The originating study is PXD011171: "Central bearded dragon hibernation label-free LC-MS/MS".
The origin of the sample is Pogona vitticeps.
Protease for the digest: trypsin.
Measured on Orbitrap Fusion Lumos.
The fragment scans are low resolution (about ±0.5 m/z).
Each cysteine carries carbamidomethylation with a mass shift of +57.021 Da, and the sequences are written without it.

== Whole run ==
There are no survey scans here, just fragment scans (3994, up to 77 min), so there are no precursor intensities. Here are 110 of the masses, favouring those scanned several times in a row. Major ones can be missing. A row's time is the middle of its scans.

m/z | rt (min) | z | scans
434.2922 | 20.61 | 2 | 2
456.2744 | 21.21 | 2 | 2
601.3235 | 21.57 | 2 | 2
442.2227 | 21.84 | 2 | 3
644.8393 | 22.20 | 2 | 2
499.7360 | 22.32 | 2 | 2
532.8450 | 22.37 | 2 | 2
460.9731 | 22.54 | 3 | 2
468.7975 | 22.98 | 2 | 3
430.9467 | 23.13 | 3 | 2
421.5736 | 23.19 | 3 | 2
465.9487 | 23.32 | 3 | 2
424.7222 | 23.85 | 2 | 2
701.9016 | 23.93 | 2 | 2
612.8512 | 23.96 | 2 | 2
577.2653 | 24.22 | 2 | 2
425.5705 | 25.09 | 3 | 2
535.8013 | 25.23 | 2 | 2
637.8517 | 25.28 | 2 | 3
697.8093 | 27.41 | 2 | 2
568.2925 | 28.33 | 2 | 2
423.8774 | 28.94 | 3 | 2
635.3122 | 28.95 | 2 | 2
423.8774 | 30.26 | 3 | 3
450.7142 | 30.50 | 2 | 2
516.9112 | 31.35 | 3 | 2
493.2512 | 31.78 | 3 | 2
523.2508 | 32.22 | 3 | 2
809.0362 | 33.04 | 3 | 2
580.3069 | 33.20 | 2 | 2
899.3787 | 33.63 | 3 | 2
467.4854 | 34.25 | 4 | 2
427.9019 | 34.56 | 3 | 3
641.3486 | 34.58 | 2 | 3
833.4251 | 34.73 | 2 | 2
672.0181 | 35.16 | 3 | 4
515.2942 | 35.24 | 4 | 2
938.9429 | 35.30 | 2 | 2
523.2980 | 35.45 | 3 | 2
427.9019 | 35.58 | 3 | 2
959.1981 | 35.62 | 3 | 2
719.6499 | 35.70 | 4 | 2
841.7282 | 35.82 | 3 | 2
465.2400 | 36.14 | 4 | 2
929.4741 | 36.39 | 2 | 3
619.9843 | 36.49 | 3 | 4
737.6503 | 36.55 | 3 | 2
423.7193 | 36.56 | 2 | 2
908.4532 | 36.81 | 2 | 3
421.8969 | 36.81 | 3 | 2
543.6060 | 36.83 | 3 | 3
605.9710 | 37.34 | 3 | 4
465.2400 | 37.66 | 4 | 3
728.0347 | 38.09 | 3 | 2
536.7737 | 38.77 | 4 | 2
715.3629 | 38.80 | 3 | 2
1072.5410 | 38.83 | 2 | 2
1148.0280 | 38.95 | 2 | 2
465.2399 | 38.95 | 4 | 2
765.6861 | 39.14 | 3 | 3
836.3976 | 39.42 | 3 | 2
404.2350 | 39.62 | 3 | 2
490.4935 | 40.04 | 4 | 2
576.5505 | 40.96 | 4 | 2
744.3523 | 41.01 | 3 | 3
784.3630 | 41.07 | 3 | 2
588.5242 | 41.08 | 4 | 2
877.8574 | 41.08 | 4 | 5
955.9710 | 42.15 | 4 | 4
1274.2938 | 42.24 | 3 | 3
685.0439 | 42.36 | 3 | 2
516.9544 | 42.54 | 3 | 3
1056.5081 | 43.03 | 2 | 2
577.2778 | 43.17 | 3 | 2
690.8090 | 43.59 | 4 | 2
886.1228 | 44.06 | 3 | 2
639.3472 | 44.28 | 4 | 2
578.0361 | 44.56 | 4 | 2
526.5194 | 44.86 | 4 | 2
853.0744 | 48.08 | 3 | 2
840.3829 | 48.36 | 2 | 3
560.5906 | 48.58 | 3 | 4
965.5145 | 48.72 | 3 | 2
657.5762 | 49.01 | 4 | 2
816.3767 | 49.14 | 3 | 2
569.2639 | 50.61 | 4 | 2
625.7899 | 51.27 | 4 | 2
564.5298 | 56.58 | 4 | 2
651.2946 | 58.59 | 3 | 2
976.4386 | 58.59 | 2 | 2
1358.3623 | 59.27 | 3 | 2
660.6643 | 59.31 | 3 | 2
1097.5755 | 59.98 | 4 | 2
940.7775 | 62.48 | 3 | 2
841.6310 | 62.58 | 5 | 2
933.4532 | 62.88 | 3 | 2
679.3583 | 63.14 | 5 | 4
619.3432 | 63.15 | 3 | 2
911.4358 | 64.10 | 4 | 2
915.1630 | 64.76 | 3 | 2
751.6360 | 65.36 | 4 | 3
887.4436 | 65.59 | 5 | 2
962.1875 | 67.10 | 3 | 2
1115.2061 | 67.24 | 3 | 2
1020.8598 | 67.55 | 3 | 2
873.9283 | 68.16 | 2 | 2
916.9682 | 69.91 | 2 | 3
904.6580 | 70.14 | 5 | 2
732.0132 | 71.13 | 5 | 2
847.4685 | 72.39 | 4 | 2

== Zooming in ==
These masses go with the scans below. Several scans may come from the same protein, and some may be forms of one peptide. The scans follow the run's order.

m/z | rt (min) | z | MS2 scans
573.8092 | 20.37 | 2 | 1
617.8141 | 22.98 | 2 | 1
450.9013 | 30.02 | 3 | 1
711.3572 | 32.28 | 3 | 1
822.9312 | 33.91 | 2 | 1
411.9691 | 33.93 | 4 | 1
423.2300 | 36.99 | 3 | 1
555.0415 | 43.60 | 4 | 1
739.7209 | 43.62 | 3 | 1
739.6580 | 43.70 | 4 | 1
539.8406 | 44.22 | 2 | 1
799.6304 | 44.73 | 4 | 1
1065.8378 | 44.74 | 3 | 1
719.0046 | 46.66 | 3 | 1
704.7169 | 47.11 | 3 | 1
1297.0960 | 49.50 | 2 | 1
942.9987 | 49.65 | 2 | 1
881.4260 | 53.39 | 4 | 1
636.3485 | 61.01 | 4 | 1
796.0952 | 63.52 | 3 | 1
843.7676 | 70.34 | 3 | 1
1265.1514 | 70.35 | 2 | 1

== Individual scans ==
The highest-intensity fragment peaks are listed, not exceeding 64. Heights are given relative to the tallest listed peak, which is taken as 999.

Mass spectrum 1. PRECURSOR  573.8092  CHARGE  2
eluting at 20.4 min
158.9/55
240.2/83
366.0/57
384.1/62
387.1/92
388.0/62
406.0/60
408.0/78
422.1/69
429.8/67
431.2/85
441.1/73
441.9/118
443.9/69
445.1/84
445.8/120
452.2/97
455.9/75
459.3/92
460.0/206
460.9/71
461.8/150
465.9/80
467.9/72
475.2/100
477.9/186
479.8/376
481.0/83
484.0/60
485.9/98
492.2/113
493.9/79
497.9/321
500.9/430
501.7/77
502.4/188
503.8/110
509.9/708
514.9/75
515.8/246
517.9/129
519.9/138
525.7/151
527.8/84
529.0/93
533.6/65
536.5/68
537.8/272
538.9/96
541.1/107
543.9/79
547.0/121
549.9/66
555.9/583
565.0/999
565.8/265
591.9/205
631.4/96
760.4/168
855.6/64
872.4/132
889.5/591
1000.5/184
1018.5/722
Sequences that fit:
1) RTEEENLKK (confidence 0.99)
Protein: Cellular tumor antigen p53 (TP53, A0A6J0UX44)
Peak identities:
- 502.4: y4
- 631.4: y5 +E
- 760.4: y6 +E
- 889.5: y7 +E
- 387.1: b3 +RTE
- 872.4: b7
- 1000.5: b8 +K
- 500.9: b8++
- 240.2: b2-H2O
- 855.6: b7-NH3
- 565.0: precursor-H2O++

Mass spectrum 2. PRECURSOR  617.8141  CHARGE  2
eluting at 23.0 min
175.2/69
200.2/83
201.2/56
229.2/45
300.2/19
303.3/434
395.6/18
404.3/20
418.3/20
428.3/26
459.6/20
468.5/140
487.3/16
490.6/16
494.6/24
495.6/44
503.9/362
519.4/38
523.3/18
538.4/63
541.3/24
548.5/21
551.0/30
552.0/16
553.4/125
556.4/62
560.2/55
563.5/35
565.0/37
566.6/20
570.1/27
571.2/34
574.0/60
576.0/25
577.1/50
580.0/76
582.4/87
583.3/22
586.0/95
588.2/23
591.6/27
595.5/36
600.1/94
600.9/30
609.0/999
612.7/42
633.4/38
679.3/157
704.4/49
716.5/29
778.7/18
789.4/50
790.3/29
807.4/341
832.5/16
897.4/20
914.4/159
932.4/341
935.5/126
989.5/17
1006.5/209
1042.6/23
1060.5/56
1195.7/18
Sequences that fit:
1) EVAKQCTDKR (confidence 0.99)
Protein: Vinculin (VCL, A0ABM5G097)
Peak identities:
- 175.2: y1 +R
- 303.3: y2 +K
- 418.3: y3 +D
- 519.4: y4 +T
- 679.3: y5 +C
- 807.4: y6 +Q
- 404.3: y6++
- 935.5: y7 +K
- 468.5: y7++
- 1006.5: y8 +A
- 503.9: y8++
- 553.4: y9++ +V
- 229.2: b2 +EV
- 300.2: b3 +A
- 428.3: b4 +K
- 556.4: b5 +Q
- 716.5: b6 +C
- 932.4: b8 +TD
- 1060.5: b9 +K
- 989.5: y8-NH3
- 538.4: b5-H2O
- 914.4: b8-H2O
- 1042.6: b9-H2O
- 609.0: precursor-H2O++

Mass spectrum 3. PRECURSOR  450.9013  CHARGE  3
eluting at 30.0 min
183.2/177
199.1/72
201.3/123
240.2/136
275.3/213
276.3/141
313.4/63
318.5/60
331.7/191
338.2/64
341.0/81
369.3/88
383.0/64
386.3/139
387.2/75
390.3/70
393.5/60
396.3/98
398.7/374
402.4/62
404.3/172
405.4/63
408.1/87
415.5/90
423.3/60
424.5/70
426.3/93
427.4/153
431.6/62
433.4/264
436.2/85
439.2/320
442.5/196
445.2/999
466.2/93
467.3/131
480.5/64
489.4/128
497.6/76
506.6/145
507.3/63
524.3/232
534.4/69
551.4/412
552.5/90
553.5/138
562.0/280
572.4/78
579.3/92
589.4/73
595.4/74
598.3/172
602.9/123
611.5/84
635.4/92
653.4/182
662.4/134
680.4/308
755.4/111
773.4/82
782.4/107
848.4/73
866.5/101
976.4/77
Sequences that fit:
1) EVKQGEEFEKK (confidence 0.99)
Protein: Adenylate kinase isoenzyme 1 (AK1, A0A6J0TPN0)
Peak identities:
- 275.3: y2 +KK
- 404.3: y3 +E
- 551.4: y4 +F
- 680.4: y5 +E
- 341.0: y5++
- 866.5: y7 +GE
- 562.0: y9++ +KQ
- 611.5: y10++ +V
- 408.1: y10+++
- 386.3: y3-H2O
- 534.4: y4-NH3
- 467.3: b4-H2O
- 524.3: b5-H2O
- 653.4: b6-H2O
- 782.4: b7-H2O
- 201.3: a2
- 445.2: precursor-H2O+++
- 552.5: y4 13C

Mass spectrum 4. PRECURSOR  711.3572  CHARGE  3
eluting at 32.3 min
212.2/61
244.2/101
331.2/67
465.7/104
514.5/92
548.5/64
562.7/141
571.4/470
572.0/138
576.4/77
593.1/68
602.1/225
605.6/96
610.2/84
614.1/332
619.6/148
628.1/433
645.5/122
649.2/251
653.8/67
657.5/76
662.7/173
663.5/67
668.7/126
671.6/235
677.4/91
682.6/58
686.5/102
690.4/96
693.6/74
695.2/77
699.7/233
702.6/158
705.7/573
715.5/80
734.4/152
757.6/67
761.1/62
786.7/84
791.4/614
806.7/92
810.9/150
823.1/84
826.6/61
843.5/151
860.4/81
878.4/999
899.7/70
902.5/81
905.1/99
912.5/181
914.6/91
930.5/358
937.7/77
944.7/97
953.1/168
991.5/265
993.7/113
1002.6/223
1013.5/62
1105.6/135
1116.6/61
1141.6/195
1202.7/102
Sequences that fit:
1) KVSRNEESPNLSGGTSSASPK (confidence 0.99)
Protein: Protein enabled homolog isoform X1 (ENAH, A0A6J0T4E5)
Peak identities:
- 244.2: y2 +PK
- 331.2: y3 +S
- 576.4: y6 +SSA
- 677.4: y7 +T
- 734.4: y8 +G
- 791.4: y9 +G
- 878.4: y10 +S
- 991.5: y11 +L
- 1105.6: y12 +N
- 1202.7: y13 +P
- 602.1: y13++
- 645.5: y14++ +S
- 953.1: y19++
- 1002.6: y20++ +V
- 668.7: y20+++
- 843.5: b7
- 930.5: b8 +S
- 465.7: b8++
- 514.5: b9++ +P
- 1141.6: b10 +N
- 571.4: b10++
- 628.1: b11++ +L
- 671.6: b12++ +S
- 699.7: b13++ +G
- 860.4: y10-H2O
- 912.5: b8-H2O
- 686.5: a6
- 902.5: a8
- 993.7: b20++ or y20-H2O++
- 705.7: precursor-H2O+++

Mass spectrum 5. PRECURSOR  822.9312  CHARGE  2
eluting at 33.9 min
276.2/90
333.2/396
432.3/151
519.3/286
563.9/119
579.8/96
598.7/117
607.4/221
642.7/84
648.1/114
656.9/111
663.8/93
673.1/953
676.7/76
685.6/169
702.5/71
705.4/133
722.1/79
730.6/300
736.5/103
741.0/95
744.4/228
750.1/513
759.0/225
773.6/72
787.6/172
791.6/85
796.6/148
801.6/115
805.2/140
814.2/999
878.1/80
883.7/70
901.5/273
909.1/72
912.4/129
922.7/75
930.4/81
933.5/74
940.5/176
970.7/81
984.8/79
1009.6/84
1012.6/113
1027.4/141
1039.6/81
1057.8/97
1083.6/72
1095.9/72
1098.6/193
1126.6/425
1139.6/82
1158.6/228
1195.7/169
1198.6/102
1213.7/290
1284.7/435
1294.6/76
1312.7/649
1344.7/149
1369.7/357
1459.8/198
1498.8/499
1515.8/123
Sequences that fit:
1) GKDGETRPVSVSVGEK (confidence 0.99)
Protein: 10 kDa heat shock protein, mitochondrial (HSPE1, A0A6J0TQY0)
Peak identities:
- 276.2: y2 +EK
- 333.2: y3 +G
- 432.3: y4 +V
- 519.3: y5 +S
- 705.4: y7 +SV
- 901.5: y9 +PV
- 1057.8: y10 +R
- 1158.6: y11 +T
- 579.8: y11++
- 1344.7: y13 +GE
- 673.1: y13++
- 1459.8: y14 +D
- 730.6: y14++
- 744.4: b7
- 940.5: b9 +PV
- 1027.4: b10 +S
- 1126.6: b11 +V
- 563.9: b11++
- 1213.7: b12 +S
- 607.4: b12++
- 1312.7: b13 +V
- 656.9: b13++
- 1369.7: b14 +G
- 685.6: b14++
- 1498.8: b15 +E
- 750.1: b15++
- 1039.6: y10-H2O
- 1009.6: b10-H2O
- 1195.7: b12-H2O
- 1294.6: b13-H2O
- 1098.6: a11
- 1284.7: a13
- 814.2: precursor-H2O++

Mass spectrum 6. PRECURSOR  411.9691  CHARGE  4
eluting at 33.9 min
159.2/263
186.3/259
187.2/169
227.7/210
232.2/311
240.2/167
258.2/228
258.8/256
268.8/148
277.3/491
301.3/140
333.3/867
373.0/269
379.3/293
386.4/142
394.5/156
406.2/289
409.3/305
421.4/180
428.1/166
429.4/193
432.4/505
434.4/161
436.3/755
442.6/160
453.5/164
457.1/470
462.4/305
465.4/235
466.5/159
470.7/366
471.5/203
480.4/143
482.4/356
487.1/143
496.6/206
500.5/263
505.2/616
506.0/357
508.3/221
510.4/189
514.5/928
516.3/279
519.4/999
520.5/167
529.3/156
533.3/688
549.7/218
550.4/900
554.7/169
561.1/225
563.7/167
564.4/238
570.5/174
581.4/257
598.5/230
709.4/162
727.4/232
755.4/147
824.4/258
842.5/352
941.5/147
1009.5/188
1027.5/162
The same neutral mass as scan 5, at another charge and at about the same time. Recurring here: scan 5's b10, y3, y4 and y5.
Sequences that fit:
1) GKDGETRPVSVSVGEK (confidence 0.99)
Protein: 10 kDa heat shock protein, mitochondrial (HSPE1, A0A6J0TQY0)
Peak identities:
- 333.3: y3 +GEK
- 432.4: y4 +V
- 519.4: y5 +S
- 529.3: y10++
- 186.3: b2 +GK
- 301.3: b3 +D
- 373.0: b7++
- 421.4: b8++ +P
- 470.7: b9++ +V
- 1027.5: b10 +S
- 514.5: b10++
- 258.2: y2-H2O
- 727.4: b7-NH3
- 598.5: b12-H2O++
- 520.5: y5 13C

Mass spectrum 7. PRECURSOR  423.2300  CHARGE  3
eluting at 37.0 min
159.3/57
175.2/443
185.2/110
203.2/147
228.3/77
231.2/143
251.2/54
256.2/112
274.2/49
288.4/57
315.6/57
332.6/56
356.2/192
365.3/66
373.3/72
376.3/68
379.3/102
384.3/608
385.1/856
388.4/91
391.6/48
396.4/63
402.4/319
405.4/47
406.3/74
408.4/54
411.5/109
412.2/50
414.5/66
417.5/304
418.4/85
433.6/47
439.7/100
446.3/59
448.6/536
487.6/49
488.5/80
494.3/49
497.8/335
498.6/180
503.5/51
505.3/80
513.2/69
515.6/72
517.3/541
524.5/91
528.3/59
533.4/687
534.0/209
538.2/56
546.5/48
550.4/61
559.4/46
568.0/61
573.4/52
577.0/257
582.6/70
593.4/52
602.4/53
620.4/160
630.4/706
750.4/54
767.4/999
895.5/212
Sequences that fit:
1) TSSKPHLDNIR (confidence 0.80)
2) RQSEEHLGALK (confidence 0.15)
More than one peptide fits the precursor and some of the fragments.
Peak identities (best match):
- 175.2: y1 +R
- 402.4: y3 +NI
- 517.3: y4 +D
- 630.4: y5 +L
- 315.6: y5++
- 767.4: y6 +H
- 750.4: y6-NH3
- 620.4: b6-H2O
- 384.3: y6++ or y3-H2O
- 417.5: precursor-H2O+++

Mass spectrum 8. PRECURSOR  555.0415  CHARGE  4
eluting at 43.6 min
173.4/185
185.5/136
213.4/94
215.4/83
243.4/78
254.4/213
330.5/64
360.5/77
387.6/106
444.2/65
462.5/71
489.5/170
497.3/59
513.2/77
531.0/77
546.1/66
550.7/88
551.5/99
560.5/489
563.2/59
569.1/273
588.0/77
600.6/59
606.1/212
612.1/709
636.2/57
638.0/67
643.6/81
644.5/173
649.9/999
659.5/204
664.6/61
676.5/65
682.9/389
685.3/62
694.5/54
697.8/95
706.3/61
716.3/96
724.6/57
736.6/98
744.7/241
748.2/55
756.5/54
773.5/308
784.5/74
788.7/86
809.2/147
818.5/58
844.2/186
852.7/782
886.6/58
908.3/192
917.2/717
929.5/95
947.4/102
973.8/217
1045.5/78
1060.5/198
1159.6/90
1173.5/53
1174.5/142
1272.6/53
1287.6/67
Sequences that fit:
1) ATVLESEGTRESAINVAEGRK (confidence 0.99)
Protein: Stomatin-like protein 2, mitochondrial (STOML2, A0ABM5FUT6)
Peak identities:
- 360.5: y3 +GRK
- 489.5: y4 +E
- 560.5: y5 +A
- 659.5: y6 +V
- 330.5: y6++
- 773.5: y7 +N
- 387.6: y7++
- 886.6: y8 +I
- 716.3: y13++
- 744.7: y14++ +G
- 809.2: y15++ +E
- 852.7: y16++ +S
- 569.1: y16+++
- 917.2: y17++ +E
- 612.1: y17+++
- 973.8: y18++ +L
- 682.9: y19+++ +V
- 173.4: b2 +AT
- 929.5: b18++
- 756.5: y7-NH3
- 908.3: y17-H2O++
- 254.4: b3-H2O
- 550.7: precursor-H2O++++

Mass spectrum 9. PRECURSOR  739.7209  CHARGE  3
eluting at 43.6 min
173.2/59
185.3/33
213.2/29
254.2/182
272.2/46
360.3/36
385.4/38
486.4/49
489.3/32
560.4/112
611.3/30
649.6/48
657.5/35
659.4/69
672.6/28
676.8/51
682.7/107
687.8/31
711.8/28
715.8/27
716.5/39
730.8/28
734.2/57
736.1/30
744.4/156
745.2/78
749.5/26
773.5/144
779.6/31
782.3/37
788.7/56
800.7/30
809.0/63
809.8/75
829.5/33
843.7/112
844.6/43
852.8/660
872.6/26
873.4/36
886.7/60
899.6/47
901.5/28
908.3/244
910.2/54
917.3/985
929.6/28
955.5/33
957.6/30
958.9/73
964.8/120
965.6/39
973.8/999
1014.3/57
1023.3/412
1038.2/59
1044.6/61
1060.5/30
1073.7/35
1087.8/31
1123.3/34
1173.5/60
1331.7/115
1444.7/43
The same neutral mass as scan 8, in a different charge state and at about the same time. Shared peaks include scan 8's y7, y8, y14++, y15++, y16++, y17++, y18++ and y19+++.
Sequences that fit:
1) ATVLESEGTRESAINVAEGRK (confidence 0.99)
Protein: Stomatin-like protein 2, mitochondrial (STOML2, A0ABM5FUT6)
Peak identities:
- 360.3: y3 +GRK
- 489.3: y4 +E
- 560.4: y5 +A
- 659.4: y6 +V
- 773.5: y7 +N
- 886.7: y8 +I
- 957.6: y9 +A
- 744.4: y14++
- 809.0: y15++ +E
- 852.8: y16++ +S
- 917.3: y17++ +E
- 973.8: y18++ +L
- 1023.3: y19++ +V
- 682.7: y19+++
- 1073.7: y20++ +T
- 173.2: b2 +AT
- 272.2: b3 +V
- 385.4: b4 +L
- 1331.7: b13
- 1444.7: b14 +I
- 829.5: b16++ +NV
- 929.6: b18++ +AE
- 843.7: y16-H2O++
- 908.3: y17-H2O++
- 964.8: y18-H2O++
- 254.2: b3-H2O

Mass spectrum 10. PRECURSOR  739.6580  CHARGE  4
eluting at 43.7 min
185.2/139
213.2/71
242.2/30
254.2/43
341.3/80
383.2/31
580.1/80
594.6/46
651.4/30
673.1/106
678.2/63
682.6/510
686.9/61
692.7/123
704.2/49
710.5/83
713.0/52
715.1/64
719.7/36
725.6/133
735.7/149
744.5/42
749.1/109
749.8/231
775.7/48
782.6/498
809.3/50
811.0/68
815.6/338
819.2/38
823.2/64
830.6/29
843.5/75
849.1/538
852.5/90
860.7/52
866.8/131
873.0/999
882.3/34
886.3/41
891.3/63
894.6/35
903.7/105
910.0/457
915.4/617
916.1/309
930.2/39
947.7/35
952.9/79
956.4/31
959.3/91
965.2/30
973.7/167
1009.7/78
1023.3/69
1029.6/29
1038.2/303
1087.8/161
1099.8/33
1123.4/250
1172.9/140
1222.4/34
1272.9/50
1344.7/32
Relative to scan 5, the neutral mass is about 1310.76 Da heavier. Recurring here: that scan's y11++, y13 and y13++.
Sequences that fit:
1) VLQATVVAVGTGSKGKDGETRPVSVSVGEK (confidence 0.99)
Protein: 10 kDa heat shock protein, mitochondrial (HSPE1, A0A6J0TQY0)
Peak identities:
- 580.1: y11++
- 1344.7: y13 +GE
- 673.1: y13++
- 823.2: y16++ +GKD
- 959.3: y19++ +GSK
- 1009.7: y20++ +T
- 1038.2: y21++ +G
- 692.7: y21+++
- 1087.8: y22++ +V
- 725.6: y22+++
- 1123.4: y23++ +A
- 1172.9: y24++ +V
- 1222.4: y25++ +V
- 815.6: y25+++
- 1272.9: y26++ +T
- 849.1: y26+++
- 873.0: y27+++ +A
- 915.4: y28+++ +Q
- 213.2: b2 +VL
- 341.3: b3 +Q
- 782.6: b8
- 749.1: b16++
- 185.2: a2
- 866.8: y27-H2O+++ or y27-NH3+++

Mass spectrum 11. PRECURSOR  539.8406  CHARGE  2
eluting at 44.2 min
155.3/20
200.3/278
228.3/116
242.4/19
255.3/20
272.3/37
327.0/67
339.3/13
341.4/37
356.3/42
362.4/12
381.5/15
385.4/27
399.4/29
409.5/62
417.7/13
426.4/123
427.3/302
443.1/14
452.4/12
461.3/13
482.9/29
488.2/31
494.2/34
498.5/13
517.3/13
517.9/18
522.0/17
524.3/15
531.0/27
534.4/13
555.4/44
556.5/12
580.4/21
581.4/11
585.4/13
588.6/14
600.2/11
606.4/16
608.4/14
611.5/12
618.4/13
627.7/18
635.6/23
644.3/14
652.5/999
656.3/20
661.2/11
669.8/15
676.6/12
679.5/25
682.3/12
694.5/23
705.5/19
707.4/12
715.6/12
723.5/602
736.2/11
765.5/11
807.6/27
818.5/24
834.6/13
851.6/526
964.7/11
Sequences that fit:
1) INQPKLPLR (confidence 0.98)
Protein: Eukaryotic translation initiation factor 4 gamma 3 isoform X1 (EIF4G3, A0ABM5EK23)
Peak identities:
- 385.4: y3 +PLR
- 723.5: y6 +PKL
- 851.6: y7 +Q
- 426.4: y7++
- 228.3: b2 +IN
- 356.3: b3 +Q
- 694.5: b6 +PKL
- 200.3: a2
- 531.0: precursor-H2O++

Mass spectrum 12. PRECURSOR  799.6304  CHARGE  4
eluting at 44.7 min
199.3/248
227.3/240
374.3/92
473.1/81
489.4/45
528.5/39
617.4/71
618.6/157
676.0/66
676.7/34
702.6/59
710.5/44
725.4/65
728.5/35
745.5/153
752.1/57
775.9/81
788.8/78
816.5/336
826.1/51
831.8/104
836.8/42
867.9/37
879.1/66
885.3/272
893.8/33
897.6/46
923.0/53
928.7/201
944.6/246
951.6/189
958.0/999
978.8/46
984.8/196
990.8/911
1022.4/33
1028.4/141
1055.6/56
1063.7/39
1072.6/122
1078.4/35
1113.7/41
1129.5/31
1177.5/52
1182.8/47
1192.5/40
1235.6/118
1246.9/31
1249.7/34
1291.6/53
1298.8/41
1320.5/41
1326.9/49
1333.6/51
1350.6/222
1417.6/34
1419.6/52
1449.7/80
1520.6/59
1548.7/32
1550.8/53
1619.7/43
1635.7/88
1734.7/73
Sequences that fit:
1) LLVSMCQGNRDENQTVDYQKAQQDAQR (confidence 0.99)
Protein: Annexin (ANXA7, A0A6J0TH16)
Peak identities:
- 374.3: y3 +AQR
- 489.4: y4 +D
- 617.4: y5 +Q
- 745.5: y6 +Q
- 816.5: y7 +A
- 944.6: y8 +K
- 473.1: y8++
- 1072.6: y9 +Q
- 1235.6: y10 +Y
- 618.6: y10++
- 1350.6: y11 +D
- 676.0: y11++
- 1449.7: y12 +V
- 725.4: y12++
- 1550.8: y13 +T
- 775.9: y13++
- 1182.8: y20++
- 1246.9: y21++ +Q
- 1326.9: y22++ +C
- 928.7: y23+++ +M
- 990.8: y25+++ +VS
- 1028.4: y26+++ +L
- 227.3: b2 +LL
- 702.6: b12++
- 728.5: y6-NH3
- 1055.6: y9-NH3
- 1333.6: y11-NH3
- 951.6: y24-H2O+++
- 199.3: a2
- 831.8: y21+++ or y14-NH3++

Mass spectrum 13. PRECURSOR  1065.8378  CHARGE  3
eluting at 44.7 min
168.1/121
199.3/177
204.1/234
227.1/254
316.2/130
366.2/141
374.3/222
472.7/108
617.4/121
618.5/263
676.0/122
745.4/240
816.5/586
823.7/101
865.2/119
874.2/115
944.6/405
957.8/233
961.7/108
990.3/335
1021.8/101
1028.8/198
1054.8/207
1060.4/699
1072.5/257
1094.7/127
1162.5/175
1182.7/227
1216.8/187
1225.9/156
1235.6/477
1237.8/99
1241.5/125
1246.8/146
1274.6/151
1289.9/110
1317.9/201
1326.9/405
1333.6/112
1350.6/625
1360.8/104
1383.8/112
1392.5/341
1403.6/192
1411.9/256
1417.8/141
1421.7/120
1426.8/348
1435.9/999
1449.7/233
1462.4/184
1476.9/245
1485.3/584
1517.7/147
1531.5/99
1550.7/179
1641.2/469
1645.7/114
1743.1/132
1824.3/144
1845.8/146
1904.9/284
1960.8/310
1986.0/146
Same neutral mass as scan 12, in a different charge state and at about the same time. Shared peaks include scan 12's y10++, y11, y11++, y12, y13, y20++, y21++ and y22++.
Sequences that fit:
1) LLVSMCQGNRDENQTVDYQKAQQDAQR (confidence 0.99)
Protein: Annexin (ANXA7, A0A6J0TH16)
Peak identities:
- 374.3: y3 +AQR
- 617.4: y5 +QD
- 745.4: y6 +Q
- 816.5: y7 +A
- 944.6: y8 +K
- 1072.5: y9 +Q
- 1235.6: y10 +Y
- 618.5: y10++
- 1350.6: y11 +D
- 676.0: y11++
- 1449.7: y12 +V
- 1550.7: y13 +T
- 961.7: y16++ +ENQ
- 1182.7: y20++
- 1246.8: y21++ +Q
- 1326.9: y22++ +C
- 1392.5: y23++ +M
- 1435.9: y24++ +S
- 957.8: y24+++
- 1485.3: y25++ +V
- 227.1: b2 +LL
- 1274.6: b11
- 1403.6: b12 +E
- 1517.7: b13 +N
- 1645.7: b14 +Q
- 823.7: b14++
- 874.2: b15++ +T
- 1845.8: b16 +V
- 1960.8: b17 +D
- 1411.9: b24++
- 1333.6: y11-NH3
- 1904.9: y16-NH3
- 1237.8: y21-H2O++
- 1317.9: y22-H2O++
- 1426.8: y24-H2O++
- 865.2: b15-H2O++
- 199.3: a2

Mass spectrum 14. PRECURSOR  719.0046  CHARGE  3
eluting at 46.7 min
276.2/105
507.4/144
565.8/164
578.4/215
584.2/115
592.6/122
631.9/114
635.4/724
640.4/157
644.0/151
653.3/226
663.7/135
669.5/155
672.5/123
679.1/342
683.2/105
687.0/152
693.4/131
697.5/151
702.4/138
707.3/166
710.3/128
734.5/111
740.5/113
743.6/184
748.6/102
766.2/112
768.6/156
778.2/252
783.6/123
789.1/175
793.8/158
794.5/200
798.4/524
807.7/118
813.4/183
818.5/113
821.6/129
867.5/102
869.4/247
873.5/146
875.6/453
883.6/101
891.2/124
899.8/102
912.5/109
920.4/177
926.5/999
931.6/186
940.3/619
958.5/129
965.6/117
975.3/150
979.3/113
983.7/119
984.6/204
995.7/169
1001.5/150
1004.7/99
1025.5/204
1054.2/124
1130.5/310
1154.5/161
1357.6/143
Sequences that fit:
1) STEGSKPWQEVGAYGASSASR (confidence 0.99)
Protein: Thyroid hormone receptor-associated protein 3 isoform X1 (THRAP3, A0ABM5ES36)
Peak identities:
- 507.4: y5
- 578.4: y6 +A
- 635.4: y7 +G
- 798.4: y8 +Y
- 869.4: y9 +A
- 926.5: y10 +G
- 1025.5: y11 +V
- 1154.5: y12 +E
- 783.6: y15++ +PWQ
- 891.2: y17++ +SK
- 873.5: b8
- 1001.5: b9 +Q
- 1130.5: b10 +E
- 565.8: b10++
- 644.0: b12++ +VG
- 1357.6: b13 +A
- 679.1: b13++

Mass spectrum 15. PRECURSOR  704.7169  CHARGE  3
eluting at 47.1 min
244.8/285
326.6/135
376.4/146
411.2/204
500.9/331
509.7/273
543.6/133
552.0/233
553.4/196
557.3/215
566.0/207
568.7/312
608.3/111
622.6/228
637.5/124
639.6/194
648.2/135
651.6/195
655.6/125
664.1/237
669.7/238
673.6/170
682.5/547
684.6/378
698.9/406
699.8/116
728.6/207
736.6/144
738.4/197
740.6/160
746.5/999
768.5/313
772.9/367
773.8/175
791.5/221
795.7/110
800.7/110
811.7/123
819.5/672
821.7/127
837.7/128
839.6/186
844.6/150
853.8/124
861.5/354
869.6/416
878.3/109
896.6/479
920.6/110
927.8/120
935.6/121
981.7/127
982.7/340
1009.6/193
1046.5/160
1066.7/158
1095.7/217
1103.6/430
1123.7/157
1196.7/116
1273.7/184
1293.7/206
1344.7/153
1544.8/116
Sequences that fit:
1) RAGIAVTVAGLGGKDPVQCSR (confidence 0.99)
Protein: protein deglycase (PARK7, A0A6J0U6X8)
Peak identities:
- 746.5: y6
- 861.5: y7 +D
- 1046.5: y9 +GK
- 1103.6: y10 +G
- 1273.7: y12 +GL
- 637.5: y12++
- 1344.7: y13 +A
- 1544.8: y15 +TV
- 772.9: y15++
- 568.7: b6
- 669.7: b7 +T
- 768.5: b8 +V
- 839.6: b9 +A
- 896.6: b10 +G
- 1009.6: b11 +L
- 1066.7: b12 +G
- 1123.7: b13 +G
- 664.1: y13-H2O++
- 651.6: b7-H2O
- 821.7: b9-H2O
- 698.9: precursor-H2O+++

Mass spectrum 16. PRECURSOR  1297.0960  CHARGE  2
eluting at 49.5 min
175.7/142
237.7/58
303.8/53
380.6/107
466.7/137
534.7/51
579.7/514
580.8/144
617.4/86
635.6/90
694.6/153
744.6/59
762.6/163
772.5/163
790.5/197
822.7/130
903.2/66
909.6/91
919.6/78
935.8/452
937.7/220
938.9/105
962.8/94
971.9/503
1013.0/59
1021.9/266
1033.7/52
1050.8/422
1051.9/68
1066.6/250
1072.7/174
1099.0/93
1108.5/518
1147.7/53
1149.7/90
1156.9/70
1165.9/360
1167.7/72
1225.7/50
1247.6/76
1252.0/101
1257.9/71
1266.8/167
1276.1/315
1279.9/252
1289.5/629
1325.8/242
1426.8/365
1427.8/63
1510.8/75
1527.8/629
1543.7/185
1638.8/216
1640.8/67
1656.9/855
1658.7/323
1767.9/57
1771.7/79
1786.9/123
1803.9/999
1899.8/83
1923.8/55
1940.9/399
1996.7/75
Sequences that fit:
1) TYDATTHFETTCDDIKDIYKR (confidence 0.99)
Protein: Rab GDP dissociation inhibitor (GDI2, A0ABM5GLL2)
Peak identities:
- 466.7: y3 +YKR
- 579.7: y4 +I
- 694.6: y5 +D
- 822.7: y6 +K
- 935.8: y7 +I
- 1050.8: y8 +D
- 1165.9: y9 +D
- 1325.8: y10 +C
- 1426.8: y11 +T
- 1527.8: y12 +T
- 1656.9: y13 +E
- 1803.9: y14 +F
- 1940.9: y15 +H
- 1021.9: y16++ +T
- 790.5: b7
- 937.7: b8 +F
- 1066.6: b9 +E
- 1167.7: b10 +T
- 1543.7: b13 +TCD
- 1658.7: b14 +D
- 1771.7: b15 +I
- 1899.8: b16 +K
- 1033.7: y8-NH3
- 1147.7: y9-H2O
- 1510.8: y12-NH3
- 1638.8: y13-H2O
- 1786.9: y14-NH3
- 1923.8: y15-NH3
- 919.6: b8-H2O
- 1149.7: b10-H2O
- 1640.8: b14-H2O
- 1996.7: b17-H2O
- 762.6: a7
- 909.6: a8
- 772.5: b7-H2O or b13++
- 580.8: y4 13C
- 1051.9: y8 13C
- 1427.8: y11 13C

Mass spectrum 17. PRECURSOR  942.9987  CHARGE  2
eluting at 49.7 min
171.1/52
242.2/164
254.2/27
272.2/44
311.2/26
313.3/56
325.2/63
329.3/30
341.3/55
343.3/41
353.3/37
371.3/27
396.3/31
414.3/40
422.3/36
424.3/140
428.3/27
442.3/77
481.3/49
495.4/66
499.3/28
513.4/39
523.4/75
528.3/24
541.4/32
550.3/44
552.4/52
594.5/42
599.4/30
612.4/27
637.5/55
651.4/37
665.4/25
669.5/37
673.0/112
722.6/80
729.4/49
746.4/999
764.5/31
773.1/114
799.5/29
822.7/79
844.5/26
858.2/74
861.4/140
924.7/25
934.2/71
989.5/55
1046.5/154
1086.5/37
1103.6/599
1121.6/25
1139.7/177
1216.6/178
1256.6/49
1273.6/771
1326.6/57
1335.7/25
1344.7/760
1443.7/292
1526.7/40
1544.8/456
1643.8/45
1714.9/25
Compared with scan 15, this peptide measures about 227.15 Da lighter. Recurring here: scan 15's y7, y9, y10, y12, y12++, y13, y15 and y15++. Shifted by that mass: scan 15's b6 to 341.3 (b4 here), b7 to 442.3 (b5 here), b8 to 541.4 (b6 here), b9 to 612.4 (b7 here), b10 to 669.5 (b8 here).
Sequences that fit:
1) GIAVTVAGLGGKDPVQCSR (confidence 0.99)
Protein: protein deglycase (PARK7, A0A6J0U6X8)
Peak identities:
- 422.3: y3 +CSR
- 550.3: y4 +Q
- 746.4: y6 +PV
- 861.4: y7 +D
- 989.5: y8 +K
- 1046.5: y9 +G
- 1103.6: y10 +G
- 552.4: y10++
- 1216.6: y11 +L
- 1273.6: y12 +G
- 637.5: y12++
- 1344.7: y13 +A
- 673.0: y13++
- 1443.7: y14 +V
- 1544.8: y15 +T
- 773.1: y15++
- 1643.8: y16 +V
- 822.7: y16++
- 1714.9: y17 +A
- 858.2: y17++
- 171.1: b2 +GI
- 242.2: b3 +A
- 341.3: b4 +V
- 442.3: b5 +T
- 541.4: b6 +V
- 612.4: b7 +A
- 669.5: b8 +G
- 1139.7: b13
- 1335.7: b15 +PV
- 729.4: y6-NH3
- 844.5: y7-NH3
- 1086.5: y10-NH3
- 1256.6: y12-NH3
- 1326.6: y13-H2O
- 1526.7: y15-H2O
- 424.3: b5-H2O
- 523.4: b6-H2O
- 594.5: b7-H2O
- 651.4: b8-H2O
- 764.5: b9-H2O
- 1121.6: b13-H2O
- 313.3: a4
- 414.3: a5
- 513.4: a6

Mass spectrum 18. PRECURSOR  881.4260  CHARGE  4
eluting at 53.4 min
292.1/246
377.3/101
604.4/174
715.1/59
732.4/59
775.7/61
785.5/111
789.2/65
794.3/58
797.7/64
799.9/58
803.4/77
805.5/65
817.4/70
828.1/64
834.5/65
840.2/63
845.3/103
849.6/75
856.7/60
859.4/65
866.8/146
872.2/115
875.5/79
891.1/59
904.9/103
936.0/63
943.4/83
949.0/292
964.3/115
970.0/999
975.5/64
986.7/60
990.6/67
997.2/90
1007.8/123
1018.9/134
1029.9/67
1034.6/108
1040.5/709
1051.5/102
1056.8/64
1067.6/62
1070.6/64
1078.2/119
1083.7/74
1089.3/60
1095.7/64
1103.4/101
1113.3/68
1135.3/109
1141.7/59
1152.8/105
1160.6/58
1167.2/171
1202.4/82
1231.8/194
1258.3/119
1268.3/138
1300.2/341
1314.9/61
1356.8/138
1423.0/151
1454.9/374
Sequences that fit:
1) AGYIPIPVIHEGAENRQQPSYYSGYQPGM(+15.99)QR (confidence 0.98)
Protein: BAG family molecular chaperone regulator 3 (BAG3, A0A6J0T4C0)
Peak identities:
- 604.4: y5
- 732.4: y6 +Q
- 1202.4: y10
- 1103.4: y18++
- 1167.2: y20++ +GA
- 1231.8: y21++ +E
- 1300.2: y22++ +H
- 1356.8: y23++ +I
- 904.9: y23+++
- 1454.9: y25++ +PV
- 970.0: y25+++
- 1040.5: y27+++ +PI
- 1078.2: y28+++ +I
- 292.1: b3 +AGY
- 859.4: b16++
- 1314.9: b24++
- 1070.6: b20-H2O++
- 377.3: a4

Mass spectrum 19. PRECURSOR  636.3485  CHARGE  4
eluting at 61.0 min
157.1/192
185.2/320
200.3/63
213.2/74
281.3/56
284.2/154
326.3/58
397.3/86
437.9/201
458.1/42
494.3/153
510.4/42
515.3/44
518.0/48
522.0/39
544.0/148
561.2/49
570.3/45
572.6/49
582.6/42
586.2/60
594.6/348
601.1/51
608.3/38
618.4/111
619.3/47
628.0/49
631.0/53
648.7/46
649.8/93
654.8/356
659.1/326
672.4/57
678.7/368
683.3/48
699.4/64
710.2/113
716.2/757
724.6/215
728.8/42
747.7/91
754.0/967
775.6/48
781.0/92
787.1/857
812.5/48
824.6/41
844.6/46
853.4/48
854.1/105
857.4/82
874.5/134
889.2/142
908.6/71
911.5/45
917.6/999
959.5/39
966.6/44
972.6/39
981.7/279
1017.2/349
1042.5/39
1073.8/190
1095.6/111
Sequences that fit:
1) ALVILAKGAEEMETVIPTDVMRR (confidence 0.99)
Protein: protein deglycase (PARK7, A0A6J0U6X8)
Peak identities:
- 561.2: y4
- 281.3: y4++
- 874.5: y7 +PTD
- 437.9: y7++
- 494.3: y8++ +I
- 544.0: y9++ +V
- 594.6: y10++ +T
- 659.1: y11++ +E
- 724.6: y12++ +M
- 853.4: y14++ +EE
- 889.2: y15++ +A
- 917.6: y16++ +G
- 981.7: y17++ +K
- 654.8: y17+++
- 1017.2: y18++ +A
- 1073.8: y19++ +L
- 716.2: y19+++
- 754.0: y20+++ +I
- 787.1: y21+++ +V
- 185.2: b2 +AL
- 284.2: b3 +V
- 397.3: b4 +I
- 510.4: b5 +L
- 966.6: b10
- 1095.6: b11 +E
- 728.8: b14++ +MET
- 857.4: y7-NH3
- 649.8: y11-H2O++
- 157.1: a2 or y1-H2O
- 678.7: b13++ or y18+++

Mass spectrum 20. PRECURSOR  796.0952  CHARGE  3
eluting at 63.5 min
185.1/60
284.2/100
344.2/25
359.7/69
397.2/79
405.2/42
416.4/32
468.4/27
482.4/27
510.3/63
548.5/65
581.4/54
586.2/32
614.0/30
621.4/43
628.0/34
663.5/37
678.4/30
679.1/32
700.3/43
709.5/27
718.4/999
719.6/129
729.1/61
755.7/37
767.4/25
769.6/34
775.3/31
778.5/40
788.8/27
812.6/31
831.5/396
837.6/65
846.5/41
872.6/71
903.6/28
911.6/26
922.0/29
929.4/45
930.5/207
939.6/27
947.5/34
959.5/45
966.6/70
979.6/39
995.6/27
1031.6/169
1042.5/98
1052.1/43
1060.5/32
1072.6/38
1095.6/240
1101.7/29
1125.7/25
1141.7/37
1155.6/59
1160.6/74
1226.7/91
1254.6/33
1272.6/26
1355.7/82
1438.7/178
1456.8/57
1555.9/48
Compared with scan 19, this peptide measures about 156.10 Da lighter. Recurring here: scan 19's b2, b3, b4, b5, b10 and b11. Moved by the same mass, divided by the ion's charge: that scan's y4 to 405.2 (y3 here), y7 to 718.4 (y6 here), y7++ to 359.7 (y6++ here), y8++ to 416.4 (y7++ here), y14++ to 775.3 (y13++ here).
Sequences that fit:
1) ALVILAKGAEEMETVIPTDVMR (confidence 0.99)
Protein: protein deglycase (PARK7, A0A6J0U6X8)
Peak identities:
- 405.2: y3 +VMR
- 621.4: y5 +TD
- 718.4: y6 +P
- 359.7: y6++
- 831.5: y7 +I
- 416.4: y7++
- 930.5: y8 +V
- 1031.6: y9 +T
- 1160.6: y10 +E
- 775.3: y13++ +EEM
- 903.6: y16++ +KGA
- 995.6: y18++ +LA
- 1052.1: y19++ +I
- 1101.7: y20++ +V
- 185.1: b2 +AL
- 284.2: b3 +V
- 397.2: b4 +I
- 510.3: b5 +L
- 581.4: b6 +A
- 709.5: b7 +K
- 837.6: b9 +GA
- 966.6: b10 +E
- 1095.6: b11 +E
- 548.5: b11++
- 1226.7: b12 +M
- 614.0: b12++
- 1355.7: b13 +E
- 678.4: b13++
- 1456.8: b14 +T
- 1555.9: b15 +V
- 778.5: b15++
- 700.3: y6-H2O
- 1438.7: b14-H2O
- 482.4: a5
- 719.6: y6 13C

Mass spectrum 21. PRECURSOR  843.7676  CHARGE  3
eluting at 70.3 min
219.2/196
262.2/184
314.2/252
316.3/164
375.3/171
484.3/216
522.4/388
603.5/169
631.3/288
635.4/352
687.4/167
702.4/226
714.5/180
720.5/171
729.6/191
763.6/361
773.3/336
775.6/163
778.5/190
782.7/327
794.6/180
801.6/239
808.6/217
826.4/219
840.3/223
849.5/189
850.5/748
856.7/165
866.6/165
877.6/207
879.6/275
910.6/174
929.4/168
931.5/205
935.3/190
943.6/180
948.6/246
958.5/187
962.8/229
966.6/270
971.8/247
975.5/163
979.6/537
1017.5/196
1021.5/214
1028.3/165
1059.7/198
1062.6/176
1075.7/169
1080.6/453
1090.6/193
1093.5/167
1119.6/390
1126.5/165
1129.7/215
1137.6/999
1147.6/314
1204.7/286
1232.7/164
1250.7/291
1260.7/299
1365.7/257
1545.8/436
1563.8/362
Sequences that fit:
1) FVSVSDLFAPTDLGTESQIFISR (confidence 0.99)
Protein: Rab GDP dissociation inhibitor (GDI2, A0ABM5GLL2)
Peak identities:
- 262.2: y2 +SR
- 375.3: y3 +I
- 522.4: y4 +F
- 635.4: y5 +I
- 763.6: y6 +Q
- 850.5: y7 +S
- 979.6: y8 +E
- 1080.6: y9 +T
- 1137.6: y10 +G
- 1250.7: y11 +L
- 1365.7: y12 +D
- 1563.8: y14 +PT
- 782.7: y14++
- 966.6: b9
- 840.3: b16++
- 1062.6: y9-H2O
- 1119.6: y10-H2O
- 1232.7: y11-H2O
- 316.3: b3-H2O
- 877.6: b8-H2O
- 631.3: b12-H2O++
- 219.2: a2

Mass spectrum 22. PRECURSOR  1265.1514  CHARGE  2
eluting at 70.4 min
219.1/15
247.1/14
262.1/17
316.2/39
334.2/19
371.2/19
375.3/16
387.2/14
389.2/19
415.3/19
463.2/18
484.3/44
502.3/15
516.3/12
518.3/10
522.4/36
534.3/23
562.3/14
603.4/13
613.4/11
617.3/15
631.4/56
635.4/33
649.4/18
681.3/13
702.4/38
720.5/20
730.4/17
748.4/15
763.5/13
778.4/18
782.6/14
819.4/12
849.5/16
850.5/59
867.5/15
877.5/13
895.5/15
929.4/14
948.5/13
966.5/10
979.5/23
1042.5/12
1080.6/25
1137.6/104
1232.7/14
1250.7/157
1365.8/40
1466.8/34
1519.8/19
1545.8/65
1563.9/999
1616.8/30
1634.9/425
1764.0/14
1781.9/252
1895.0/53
The same neutral mass as scan 21, in a different charge state and at about the same time. Recurring here: that scan's y6, y7, y8, y9, y10, y11, y12 and y14.
Sequences that fit:
1) FVSVSDLFAPTDLGTESQIFISR (confidence 0.99)
Protein: Rab GDP dissociation inhibitor (GDI2, A0ABM5GLL2)
Peak identities:
- 375.3: y3 +ISR
- 522.4: y4 +F
- 763.5: y6 +QI
- 850.5: y7 +S
- 979.5: y8 +E
- 1080.6: y9 +T
- 1137.6: y10 +G
- 1250.7: y11 +L
- 1365.8: y12 +D
- 1466.8: y13 +T
- 1563.9: y14 +P
- 1634.9: y15 +A
- 1781.9: y16 +F
- 748.4: b7
- 895.5: b8 +F
- 966.5: b9 +A
- 1545.8: y14-H2O
- 1616.8: y15-H2O
- 316.2: b3-H2O
- 415.3: b4-H2O
- 502.3: b5-H2O
- 730.4: b7-H2O

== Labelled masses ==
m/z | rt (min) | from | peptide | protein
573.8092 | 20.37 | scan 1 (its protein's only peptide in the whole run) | RTEEENLKK | TP53 (rests on one peptide)
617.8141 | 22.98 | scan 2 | EVAKQCTDKR | VCL
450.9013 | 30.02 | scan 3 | EVKQGEEFEKK | AK1
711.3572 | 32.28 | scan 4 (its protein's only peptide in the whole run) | KVSRNEESPNLSGGTSSASPK | ENAH (rests on one peptide)
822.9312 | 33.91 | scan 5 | GKDGETRPVSVSVGEK | HSPE1
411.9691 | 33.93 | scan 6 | GKDGETRPVSVSVGEK | HSPE1
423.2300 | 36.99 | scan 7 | TSSKPHLDNIR (uncertain) | -
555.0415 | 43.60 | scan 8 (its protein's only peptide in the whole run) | ATVLESEGTRESAINVAEGRK | STOML2 (rests on one peptide)
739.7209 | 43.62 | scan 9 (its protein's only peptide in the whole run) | ATVLESEGTRESAINVAEGRK | STOML2 (rests on one peptide)
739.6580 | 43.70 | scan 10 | VLQATVVAVGTGSKGKDGETRPVSVSVGEK | HSPE1
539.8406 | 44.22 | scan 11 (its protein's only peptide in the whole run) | INQPKLPLR | EIF4G3 (rests on one peptide)
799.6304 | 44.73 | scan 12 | LLVSMCQGNRDENQTVDYQKAQQDAQR | ANXA7
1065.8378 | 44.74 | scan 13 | LLVSMCQGNRDENQTVDYQKAQQDAQR | ANXA7
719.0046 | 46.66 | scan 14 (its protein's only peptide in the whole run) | STEGSKPWQEVGAYGASSASR | THRAP3 (rests on one peptide)
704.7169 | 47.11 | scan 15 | RAGIAVTVAGLGGKDPVQCSR | PARK7
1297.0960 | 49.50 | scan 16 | TYDATTHFETTCDDIKDIYKR | GDI2
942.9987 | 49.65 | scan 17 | GIAVTVAGLGGKDPVQCSR | PARK7
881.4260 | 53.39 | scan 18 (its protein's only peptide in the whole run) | AGYIPIPVIHEGAENRQQPSYYSGYQPGM(+15.99)QR | BAG3 (rests on one peptide)
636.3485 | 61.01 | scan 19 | ALVILAKGAEEMETVIPTDVMRR | PARK7
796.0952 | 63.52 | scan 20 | ALVILAKGAEEMETVIPTDVMR | PARK7
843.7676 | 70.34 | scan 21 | FVSVSDLFAPTDLGTESQIFISR | GDI2
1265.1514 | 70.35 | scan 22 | FVSVSDLFAPTDLGTESQIFISR | GDI2

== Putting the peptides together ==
- Scans 5, 6 and 10: 2 peptides of 10 kDa heat shock protein, mitochondrial (HSPE1, A0A6J0TQY0). These scans cover residues 41-70 of its 102 residues.
- Scans 15, 17, 19 and 20: 4 peptides of protein deglycase (PARK7, A0A6J0U6X8). These scans cover residues 6-48 of its 189 residues.
- Scans 16, 21 and 22: 2 peptides of Rab GDP dissociation inhibitor (GDI2, A0ABM5GLL2). These scans cover residues 496-539 of its 564 residues.